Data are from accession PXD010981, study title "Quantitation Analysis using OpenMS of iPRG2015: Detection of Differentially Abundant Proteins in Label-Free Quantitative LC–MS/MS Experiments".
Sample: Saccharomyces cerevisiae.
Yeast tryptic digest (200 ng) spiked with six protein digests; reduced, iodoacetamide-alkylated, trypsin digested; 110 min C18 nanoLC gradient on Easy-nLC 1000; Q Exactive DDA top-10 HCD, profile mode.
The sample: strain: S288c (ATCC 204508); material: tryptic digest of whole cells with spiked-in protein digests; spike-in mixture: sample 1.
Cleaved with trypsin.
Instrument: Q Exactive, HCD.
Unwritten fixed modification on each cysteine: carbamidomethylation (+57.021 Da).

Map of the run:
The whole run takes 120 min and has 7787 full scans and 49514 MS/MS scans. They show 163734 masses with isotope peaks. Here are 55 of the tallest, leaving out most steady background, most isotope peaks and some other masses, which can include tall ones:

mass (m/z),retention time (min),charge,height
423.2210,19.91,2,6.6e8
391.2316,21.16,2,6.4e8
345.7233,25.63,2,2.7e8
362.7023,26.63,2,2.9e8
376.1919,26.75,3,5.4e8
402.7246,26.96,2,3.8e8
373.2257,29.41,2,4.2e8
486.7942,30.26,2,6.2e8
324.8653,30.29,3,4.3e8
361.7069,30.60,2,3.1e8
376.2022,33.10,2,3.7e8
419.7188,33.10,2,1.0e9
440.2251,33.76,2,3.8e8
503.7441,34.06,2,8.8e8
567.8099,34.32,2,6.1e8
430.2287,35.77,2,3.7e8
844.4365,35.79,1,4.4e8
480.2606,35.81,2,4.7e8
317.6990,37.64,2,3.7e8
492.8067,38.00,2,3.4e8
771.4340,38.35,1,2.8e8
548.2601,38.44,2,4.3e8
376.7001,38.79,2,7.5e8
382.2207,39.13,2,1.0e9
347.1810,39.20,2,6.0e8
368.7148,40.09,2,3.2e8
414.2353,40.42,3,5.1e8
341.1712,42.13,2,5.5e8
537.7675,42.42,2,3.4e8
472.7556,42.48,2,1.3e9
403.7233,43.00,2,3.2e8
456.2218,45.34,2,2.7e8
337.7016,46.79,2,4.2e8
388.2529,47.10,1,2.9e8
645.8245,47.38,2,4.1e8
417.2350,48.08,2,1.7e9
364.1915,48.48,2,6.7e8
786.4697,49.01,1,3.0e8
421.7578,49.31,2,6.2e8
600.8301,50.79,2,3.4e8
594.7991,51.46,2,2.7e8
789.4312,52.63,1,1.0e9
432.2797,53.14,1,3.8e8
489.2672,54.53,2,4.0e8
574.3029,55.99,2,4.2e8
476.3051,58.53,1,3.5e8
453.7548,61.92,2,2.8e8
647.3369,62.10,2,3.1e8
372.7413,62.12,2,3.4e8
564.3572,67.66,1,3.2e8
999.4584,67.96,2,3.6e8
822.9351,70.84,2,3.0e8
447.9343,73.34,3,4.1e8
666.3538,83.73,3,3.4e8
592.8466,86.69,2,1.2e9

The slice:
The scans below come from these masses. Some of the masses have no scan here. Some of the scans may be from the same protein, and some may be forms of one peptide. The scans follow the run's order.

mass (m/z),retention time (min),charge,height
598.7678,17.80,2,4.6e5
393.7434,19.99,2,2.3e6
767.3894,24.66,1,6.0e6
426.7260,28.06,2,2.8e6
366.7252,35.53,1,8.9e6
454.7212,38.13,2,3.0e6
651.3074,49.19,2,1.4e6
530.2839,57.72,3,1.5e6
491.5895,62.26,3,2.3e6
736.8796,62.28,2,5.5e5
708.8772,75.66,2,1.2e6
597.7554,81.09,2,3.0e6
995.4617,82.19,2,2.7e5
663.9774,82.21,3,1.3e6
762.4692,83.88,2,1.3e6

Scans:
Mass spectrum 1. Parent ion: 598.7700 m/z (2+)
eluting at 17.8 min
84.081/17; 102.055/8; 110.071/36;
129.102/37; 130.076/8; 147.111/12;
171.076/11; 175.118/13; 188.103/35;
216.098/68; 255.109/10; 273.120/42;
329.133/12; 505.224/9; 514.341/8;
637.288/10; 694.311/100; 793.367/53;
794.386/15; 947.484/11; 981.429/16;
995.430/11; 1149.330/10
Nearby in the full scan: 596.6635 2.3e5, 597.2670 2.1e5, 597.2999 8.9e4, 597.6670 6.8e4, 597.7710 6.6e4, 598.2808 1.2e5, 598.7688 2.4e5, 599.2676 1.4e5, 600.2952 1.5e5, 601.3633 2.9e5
Assignment: NTGMVGSSNSSR
Probability correct: 0.99
Fragment matches: [(175.118, "y1"), (188.103, "a2"), (216.098, "b2"), (255.109, "b3-H2O"), (273.120, "b3"), (637.288, "y6"), (694.311, "y7"), (793.367, "y8"), (981.429, "y10")]

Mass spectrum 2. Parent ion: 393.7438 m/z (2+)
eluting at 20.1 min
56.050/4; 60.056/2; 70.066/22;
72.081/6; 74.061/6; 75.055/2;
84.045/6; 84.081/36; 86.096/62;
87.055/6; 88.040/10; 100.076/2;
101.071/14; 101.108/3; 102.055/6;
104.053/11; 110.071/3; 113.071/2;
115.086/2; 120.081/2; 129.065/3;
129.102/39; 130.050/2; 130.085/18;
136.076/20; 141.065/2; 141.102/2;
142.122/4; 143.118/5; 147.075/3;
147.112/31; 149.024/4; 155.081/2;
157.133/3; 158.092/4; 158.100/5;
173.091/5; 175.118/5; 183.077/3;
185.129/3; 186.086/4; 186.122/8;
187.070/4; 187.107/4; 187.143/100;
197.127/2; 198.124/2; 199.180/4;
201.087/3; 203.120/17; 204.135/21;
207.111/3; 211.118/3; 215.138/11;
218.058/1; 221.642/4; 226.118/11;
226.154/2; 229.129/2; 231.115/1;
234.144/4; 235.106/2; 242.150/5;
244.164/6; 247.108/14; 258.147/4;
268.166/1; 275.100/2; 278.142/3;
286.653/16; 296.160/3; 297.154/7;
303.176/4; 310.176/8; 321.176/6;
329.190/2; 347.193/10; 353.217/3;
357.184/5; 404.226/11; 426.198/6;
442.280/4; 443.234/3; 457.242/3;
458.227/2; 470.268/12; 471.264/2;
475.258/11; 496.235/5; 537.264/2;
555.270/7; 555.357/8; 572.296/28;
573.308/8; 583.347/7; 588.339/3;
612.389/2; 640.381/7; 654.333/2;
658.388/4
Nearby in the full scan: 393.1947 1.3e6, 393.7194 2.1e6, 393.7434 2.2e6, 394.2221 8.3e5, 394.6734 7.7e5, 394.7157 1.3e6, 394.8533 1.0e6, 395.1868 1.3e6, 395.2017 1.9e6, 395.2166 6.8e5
Assignment: ARELIGK
Probability correct: 0.30
Fragment matches: [(84.045, "imm. E-H2O"), (84.081, "imm. K-NH3"), (86.096, "imm. L/I"), (101.108, "imm. K"), (102.055, "imm. E"), (129.102, "y1-H2O"), (130.085, "y1-NH3"), (147.112, "y1"), (186.122, "y2-H2O"), (187.107, "y2-NH3"), (204.135, "y2"), (211.118, "b2-NH3"), (329.190, "a3"), (357.184, "b3"), (470.268, "b4"), (555.357, "a5"), (583.347, "b5"), (640.381, "b6")]

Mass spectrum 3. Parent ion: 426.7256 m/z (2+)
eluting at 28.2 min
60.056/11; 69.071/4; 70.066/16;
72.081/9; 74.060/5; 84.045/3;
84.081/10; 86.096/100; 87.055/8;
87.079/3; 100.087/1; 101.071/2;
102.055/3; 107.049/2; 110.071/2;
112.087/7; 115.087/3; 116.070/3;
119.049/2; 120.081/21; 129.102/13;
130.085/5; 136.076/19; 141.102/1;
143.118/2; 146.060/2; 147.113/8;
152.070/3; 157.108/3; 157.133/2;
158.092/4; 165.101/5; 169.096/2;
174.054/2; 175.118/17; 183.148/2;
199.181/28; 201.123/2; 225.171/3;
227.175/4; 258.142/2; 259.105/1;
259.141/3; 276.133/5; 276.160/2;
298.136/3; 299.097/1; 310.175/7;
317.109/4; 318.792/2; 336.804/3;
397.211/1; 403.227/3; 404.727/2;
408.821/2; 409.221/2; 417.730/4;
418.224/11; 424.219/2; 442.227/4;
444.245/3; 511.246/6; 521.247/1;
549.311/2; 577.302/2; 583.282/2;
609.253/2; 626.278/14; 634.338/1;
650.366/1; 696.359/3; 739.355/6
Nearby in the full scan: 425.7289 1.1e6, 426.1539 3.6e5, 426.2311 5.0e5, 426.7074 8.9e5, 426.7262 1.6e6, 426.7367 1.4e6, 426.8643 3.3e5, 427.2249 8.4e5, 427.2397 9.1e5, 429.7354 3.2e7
Assignment: IIDSNYK
Probability correct: 0.99
Fragment matches: [(84.081, "imm. K-NH3"), (86.096, "imm. L/I"), (87.055, "imm. N"), (129.102, "y1-H2O"), (130.085, "y1-NH3"), (136.076, "imm. Y"), (147.113, "y1"), (199.181, "a2"), (227.175, "b2"), (299.097, "DSN-H2O internal"), (310.175, "y2"), (317.109, "DSN internal"), (424.219, "y3"), (511.246, "y4"), (609.253, "y5-NH3"), (626.278, "y5"), (739.355, "y6")]

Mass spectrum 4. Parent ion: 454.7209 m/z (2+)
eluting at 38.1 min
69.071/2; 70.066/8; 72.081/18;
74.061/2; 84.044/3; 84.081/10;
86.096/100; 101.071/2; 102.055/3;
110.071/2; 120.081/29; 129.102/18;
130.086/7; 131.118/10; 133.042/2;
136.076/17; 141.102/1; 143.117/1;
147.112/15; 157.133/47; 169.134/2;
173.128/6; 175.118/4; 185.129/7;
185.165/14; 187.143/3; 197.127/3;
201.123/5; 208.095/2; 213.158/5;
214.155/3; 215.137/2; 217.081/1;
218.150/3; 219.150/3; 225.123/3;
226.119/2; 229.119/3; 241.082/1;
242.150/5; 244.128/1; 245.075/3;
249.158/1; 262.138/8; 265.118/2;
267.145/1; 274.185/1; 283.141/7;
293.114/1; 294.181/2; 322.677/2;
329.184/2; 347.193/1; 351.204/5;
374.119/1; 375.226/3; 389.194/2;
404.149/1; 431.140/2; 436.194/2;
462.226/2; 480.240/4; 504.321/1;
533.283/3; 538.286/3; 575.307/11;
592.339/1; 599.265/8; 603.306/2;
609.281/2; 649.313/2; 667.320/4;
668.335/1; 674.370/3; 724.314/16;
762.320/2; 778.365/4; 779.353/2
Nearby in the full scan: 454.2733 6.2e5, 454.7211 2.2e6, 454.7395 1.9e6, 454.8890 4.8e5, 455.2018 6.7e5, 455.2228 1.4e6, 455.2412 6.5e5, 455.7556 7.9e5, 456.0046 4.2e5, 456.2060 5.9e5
Assignment: AIDEEGFK
Probability correct: 0.99
Fragment matches: [(84.044, "imm. E-H2O"), (84.081, "imm. K-NH3"), (86.096, "imm. L/I"), (102.055, "imm. E"), (120.081, "imm. F"), (129.102, "y1-H2O"), (130.086, "y1-NH3"), (147.112, "y1"), (157.133, "a2"), (185.129, "b2"), (201.123, "ID-CO internal"), (217.081, "DE-CO internal"), (229.119, "ID internal"), (245.075, "DE internal"), (294.181, "y2"), (351.204, "y3"), (374.119, "DEE internal"), (431.140, "DEEG internal"), (462.226, "y4-H2O"), (480.240, "y4"), (609.281, "y5"), (724.314, "y6"), (762.320, "b7")]

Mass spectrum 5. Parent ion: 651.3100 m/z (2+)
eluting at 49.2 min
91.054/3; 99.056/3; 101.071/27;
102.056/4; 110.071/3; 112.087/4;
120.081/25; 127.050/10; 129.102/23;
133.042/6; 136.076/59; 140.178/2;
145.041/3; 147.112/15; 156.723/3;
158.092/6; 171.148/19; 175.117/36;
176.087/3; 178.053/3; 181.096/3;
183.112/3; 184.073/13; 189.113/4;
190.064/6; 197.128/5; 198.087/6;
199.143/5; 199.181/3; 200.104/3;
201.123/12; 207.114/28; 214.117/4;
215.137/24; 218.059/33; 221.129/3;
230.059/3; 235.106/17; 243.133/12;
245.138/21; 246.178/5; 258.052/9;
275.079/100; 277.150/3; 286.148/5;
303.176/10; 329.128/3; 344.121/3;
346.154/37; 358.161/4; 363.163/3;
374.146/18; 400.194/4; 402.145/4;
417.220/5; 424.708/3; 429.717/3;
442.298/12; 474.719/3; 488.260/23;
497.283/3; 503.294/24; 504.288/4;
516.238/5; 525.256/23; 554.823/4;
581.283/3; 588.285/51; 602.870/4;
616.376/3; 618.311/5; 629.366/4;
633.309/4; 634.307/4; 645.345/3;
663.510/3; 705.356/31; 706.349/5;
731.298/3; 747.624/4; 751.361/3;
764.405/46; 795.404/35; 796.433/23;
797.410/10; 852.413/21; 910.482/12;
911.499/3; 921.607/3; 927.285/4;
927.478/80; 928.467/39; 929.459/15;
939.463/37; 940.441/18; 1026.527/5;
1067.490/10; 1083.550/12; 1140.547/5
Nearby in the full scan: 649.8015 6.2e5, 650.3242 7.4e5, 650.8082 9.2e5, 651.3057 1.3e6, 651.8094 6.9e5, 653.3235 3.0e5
Assignment: YAQSFSDSLQR
Probability correct: 0.95
Fragment matches: [(101.071, "imm. Q"), (112.087, "imm. R-NH3"), (120.081, "imm. F"), (136.076, "imm. Y"), (158.092, "y1-NH3"), (175.117, "y1"), (207.114, "a2"), (235.106, "b2"), (286.148, "y2-NH3"), (303.176, "y2"), (363.163, "b3"), (503.294, "y4"), (525.256, "y9-H2O++"), (618.311, "y5"), (705.356, "y6"), (852.413, "y7"), (939.463, "y8"), (1067.490, "y9")]
Another precursor seems to contribute: CGGVYLYANQR, 2+, precursor 650.81. Ions: b2 218.059, b3 275.079, b4 374.146, y3 417.220, y8 1026.527, y9 1083.550

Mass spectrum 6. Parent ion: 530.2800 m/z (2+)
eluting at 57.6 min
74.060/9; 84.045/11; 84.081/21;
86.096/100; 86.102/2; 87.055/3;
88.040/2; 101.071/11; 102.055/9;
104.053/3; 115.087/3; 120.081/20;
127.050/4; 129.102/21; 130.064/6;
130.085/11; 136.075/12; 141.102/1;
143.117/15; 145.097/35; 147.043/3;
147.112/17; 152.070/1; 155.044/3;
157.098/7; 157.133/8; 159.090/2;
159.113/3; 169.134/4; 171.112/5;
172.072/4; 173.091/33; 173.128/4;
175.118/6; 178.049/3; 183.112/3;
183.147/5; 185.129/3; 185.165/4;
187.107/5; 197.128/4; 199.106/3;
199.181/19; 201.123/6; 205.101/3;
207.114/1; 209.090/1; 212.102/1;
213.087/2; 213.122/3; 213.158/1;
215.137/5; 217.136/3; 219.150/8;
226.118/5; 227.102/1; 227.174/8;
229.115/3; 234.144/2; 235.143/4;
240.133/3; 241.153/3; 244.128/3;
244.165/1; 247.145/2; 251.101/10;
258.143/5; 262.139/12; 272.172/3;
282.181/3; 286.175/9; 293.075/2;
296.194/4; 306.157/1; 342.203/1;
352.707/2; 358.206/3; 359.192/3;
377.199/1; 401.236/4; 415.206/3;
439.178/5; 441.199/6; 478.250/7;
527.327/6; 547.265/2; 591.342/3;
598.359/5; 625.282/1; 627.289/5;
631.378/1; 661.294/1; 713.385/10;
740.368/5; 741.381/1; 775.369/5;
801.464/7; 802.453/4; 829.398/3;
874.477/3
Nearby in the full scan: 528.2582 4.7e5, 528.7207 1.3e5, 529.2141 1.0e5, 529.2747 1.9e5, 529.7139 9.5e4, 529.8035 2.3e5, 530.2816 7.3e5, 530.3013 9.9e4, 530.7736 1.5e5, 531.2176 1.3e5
Assignment: none found

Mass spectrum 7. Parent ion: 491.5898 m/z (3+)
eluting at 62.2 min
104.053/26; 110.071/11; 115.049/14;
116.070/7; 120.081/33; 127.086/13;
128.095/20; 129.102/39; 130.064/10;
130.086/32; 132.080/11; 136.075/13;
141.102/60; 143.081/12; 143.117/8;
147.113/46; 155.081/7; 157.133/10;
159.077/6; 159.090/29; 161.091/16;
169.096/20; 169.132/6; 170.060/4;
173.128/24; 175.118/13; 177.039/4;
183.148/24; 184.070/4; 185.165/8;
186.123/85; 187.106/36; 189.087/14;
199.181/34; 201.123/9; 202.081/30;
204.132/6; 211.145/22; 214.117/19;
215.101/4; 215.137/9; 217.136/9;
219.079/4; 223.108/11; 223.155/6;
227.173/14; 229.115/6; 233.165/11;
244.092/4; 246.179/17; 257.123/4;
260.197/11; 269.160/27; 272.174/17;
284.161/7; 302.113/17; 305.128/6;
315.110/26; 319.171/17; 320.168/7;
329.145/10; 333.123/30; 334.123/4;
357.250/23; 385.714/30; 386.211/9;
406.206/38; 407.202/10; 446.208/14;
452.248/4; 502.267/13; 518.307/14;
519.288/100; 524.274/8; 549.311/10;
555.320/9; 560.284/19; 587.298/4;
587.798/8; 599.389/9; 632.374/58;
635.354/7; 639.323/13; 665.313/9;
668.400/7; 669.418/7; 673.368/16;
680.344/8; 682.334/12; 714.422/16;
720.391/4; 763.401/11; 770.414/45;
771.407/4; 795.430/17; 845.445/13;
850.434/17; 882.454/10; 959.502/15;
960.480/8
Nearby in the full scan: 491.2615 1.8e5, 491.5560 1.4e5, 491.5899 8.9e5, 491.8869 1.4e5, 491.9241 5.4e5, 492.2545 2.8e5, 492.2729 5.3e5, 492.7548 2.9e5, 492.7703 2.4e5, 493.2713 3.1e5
Assignment: IWDVNMDNKPLK
Probability correct: 0.90
Fragment matches: [(104.053, "imm. M"), (129.102, "y1-H2O"), (130.086, "y1-NH3"), (147.113, "y1"), (159.090, "imm. W"), (260.197, "y2"), (272.174, "a2"), (357.250, "y3"), (587.298, "y10++"), (599.389, "y5"), (680.344, "y11++"), (714.422, "y6"), (845.445, "y7"), (959.502, "y8")]

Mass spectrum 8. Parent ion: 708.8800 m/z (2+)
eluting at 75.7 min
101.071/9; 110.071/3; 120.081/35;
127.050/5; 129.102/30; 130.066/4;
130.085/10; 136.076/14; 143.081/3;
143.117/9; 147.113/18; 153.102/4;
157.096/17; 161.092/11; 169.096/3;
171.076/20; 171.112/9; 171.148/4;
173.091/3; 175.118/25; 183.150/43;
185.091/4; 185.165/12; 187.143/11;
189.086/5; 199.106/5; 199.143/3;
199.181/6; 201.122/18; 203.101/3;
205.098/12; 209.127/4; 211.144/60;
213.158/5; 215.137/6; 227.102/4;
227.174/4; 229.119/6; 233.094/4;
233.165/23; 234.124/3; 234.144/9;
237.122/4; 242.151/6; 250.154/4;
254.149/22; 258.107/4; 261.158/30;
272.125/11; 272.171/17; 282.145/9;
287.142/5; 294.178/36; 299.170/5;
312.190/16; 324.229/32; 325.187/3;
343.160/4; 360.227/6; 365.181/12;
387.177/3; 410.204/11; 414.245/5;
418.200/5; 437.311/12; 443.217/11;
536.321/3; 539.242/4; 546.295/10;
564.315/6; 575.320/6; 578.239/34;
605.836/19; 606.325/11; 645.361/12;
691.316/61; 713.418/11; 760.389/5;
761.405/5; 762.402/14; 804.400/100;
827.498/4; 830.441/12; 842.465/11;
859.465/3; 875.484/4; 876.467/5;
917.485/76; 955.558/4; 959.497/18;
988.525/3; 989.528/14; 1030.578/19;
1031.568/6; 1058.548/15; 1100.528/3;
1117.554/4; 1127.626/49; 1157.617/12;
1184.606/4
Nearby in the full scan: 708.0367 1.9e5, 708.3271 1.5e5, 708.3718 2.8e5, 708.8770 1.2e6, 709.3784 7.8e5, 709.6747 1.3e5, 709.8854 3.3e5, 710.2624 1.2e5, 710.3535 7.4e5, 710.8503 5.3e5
Assignment: TSTPLILICNER
Probability correct: 0.99
Fragment matches: [(161.092, "a2"), (171.076, "b2-H2O"), (175.118, "y1"), (189.086, "b2"), (272.125, "b3-H2O"), (294.178, "TPL-H2O internal"), (312.190, "TPL internal"), (324.229, "PLI internal"), (418.200, "y3"), (437.311, "PLIL internal"), (564.315, "y9++"), (578.239, "y4"), (605.836, "y10-H2O++"), (606.325, "y10-NH3++"), (691.316, "y5"), (804.400, "y6"), (917.485, "y7"), (1030.578, "y8"), (1127.626, "y9")]

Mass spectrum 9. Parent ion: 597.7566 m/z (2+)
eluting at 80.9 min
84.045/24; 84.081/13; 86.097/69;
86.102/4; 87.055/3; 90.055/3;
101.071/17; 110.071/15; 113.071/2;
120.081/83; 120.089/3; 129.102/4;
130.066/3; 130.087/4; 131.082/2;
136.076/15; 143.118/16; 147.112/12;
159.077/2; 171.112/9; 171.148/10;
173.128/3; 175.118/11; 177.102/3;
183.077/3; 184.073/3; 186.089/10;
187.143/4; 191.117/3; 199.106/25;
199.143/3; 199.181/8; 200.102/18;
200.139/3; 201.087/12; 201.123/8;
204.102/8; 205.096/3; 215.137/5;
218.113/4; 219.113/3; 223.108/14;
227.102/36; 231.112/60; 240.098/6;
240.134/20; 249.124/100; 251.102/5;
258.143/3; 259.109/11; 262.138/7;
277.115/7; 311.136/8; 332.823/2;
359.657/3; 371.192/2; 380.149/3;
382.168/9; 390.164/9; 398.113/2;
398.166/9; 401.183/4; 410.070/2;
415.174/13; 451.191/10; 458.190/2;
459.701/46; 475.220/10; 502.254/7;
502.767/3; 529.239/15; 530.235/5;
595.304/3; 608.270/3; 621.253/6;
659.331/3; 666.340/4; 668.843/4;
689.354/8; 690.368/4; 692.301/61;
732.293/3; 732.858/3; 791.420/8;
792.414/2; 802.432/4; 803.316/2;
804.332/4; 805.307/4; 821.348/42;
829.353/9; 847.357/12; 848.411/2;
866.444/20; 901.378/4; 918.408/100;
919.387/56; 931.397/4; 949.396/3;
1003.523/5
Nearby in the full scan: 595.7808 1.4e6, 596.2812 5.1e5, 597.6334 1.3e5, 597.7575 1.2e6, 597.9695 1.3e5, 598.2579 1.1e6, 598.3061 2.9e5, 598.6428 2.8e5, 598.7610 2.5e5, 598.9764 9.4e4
Assignment: unassigned

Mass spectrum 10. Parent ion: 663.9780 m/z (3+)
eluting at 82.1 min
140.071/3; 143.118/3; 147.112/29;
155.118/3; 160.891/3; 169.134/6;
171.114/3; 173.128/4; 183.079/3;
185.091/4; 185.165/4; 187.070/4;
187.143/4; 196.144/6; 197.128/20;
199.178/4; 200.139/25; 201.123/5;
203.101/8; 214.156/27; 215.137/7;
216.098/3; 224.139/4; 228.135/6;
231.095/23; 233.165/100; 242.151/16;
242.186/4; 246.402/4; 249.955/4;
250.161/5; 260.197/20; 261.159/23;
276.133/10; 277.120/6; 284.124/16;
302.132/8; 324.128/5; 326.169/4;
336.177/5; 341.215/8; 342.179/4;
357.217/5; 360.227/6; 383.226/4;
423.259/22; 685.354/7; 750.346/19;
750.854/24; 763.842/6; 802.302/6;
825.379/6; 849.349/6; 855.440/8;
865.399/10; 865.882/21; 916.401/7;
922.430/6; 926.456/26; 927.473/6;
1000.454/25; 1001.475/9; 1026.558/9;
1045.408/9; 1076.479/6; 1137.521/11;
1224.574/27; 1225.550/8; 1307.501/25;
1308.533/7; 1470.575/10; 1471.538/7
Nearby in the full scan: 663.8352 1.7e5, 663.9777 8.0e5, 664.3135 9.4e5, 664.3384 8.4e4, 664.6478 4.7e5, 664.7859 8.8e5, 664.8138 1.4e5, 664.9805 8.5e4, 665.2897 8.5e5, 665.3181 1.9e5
Assignment: FLTEFQSHDAEFDYLK
Probability correct: 0.99
Fragment matches: [(147.112, "y1"), (233.165, "a2"), (242.186, "y2-H2O"), (260.197, "y2"), (261.159, "b2"), (324.128, "HDA internal"), (423.259, "y3"), (685.354, "y5"), (750.346, "y12++"), (750.854, "y12++ isotope"), (865.399, "y14++"), (865.882, "b14++"), (922.430, "b15++"), (1000.454, "y8"), (1137.521, "y9"), (1224.574, "y10")]

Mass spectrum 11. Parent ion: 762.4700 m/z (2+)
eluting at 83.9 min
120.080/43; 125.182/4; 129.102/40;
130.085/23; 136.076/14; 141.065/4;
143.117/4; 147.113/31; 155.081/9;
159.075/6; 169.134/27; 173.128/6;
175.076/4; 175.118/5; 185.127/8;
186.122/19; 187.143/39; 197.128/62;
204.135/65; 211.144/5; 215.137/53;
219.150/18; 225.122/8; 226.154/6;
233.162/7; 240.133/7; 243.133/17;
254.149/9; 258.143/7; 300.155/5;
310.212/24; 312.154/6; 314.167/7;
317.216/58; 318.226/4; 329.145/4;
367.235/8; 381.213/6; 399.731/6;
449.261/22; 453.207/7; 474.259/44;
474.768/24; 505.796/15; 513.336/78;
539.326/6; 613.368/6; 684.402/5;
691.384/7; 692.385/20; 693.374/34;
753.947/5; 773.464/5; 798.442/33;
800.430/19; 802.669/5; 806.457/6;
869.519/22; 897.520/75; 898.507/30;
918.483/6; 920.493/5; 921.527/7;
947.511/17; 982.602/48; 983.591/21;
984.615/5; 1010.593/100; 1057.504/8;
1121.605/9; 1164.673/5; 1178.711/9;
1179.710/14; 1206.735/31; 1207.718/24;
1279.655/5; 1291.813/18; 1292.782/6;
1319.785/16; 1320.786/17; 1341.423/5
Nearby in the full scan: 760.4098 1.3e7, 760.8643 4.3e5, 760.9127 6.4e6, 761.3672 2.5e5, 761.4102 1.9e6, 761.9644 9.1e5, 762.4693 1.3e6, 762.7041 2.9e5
Assignment: RLTEIANVIPVIGK isolated at M+1
Probability correct: 0.99
Fragment matches: [(129.102, "y1-H2O"), (130.085, "y1-NH3"), (147.113, "y1"), (186.122, "y2-H2O"), (204.135, "y2"), (310.212, "VIP internal"), (317.216, "y3"), (367.235, "PVIG internal"), (399.731, "b7++"), (449.261, "b8++"), (505.796, "b9++"), (513.336, "y5"), (613.368, "b5"), (684.402, "b6"), (798.442, "b7"), (869.519, "a8"), (897.520, "b8"), (982.602, "a9"), (1010.593, "b9"), (1206.735, "b11"), (1291.813, "a12"), (1319.785, "b12"), (1320.786, "b12 isotope")]

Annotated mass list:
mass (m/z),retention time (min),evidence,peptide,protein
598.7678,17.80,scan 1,NTGMVGSSNSSR,CDC55
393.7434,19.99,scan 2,ARELIGK (only a guess),-
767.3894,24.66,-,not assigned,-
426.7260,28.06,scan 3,IIDSNYK,SSO2
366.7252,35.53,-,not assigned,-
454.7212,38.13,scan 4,AIDEEGFK,RFC1
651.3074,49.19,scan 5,YAQSFSDSLQR,CYK3
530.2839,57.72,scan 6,not assigned,-
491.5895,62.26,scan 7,IWDVNMDNKPLK,CDC55
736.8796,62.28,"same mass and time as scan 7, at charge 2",IWDVNMDNKPLK,CDC55
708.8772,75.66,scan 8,TSTPLILICNER,RFC1
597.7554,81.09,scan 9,not assigned,-
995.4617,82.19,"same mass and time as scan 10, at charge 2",FLTEFQSHDAEFDYLK,CDC55
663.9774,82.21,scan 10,FLTEFQSHDAEFDYLK,CDC55
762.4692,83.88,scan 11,RLTEIANVIPVIGK isolated at M+1,CDC10

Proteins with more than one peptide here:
- Scans 1, 7 and 10: 3 peptides of Protein phosphatase PP2A regulatory subunit B (CDC55, Q00362). These scans cover residues 64-79, 317-328 and 431-442 of its 526 residues.
- Scans 4 and 8: 2 peptides of Replication factor C subunit 1 (RFC1, P38630). These scans cover residues 220-227 and 447-458 of its 861 residues.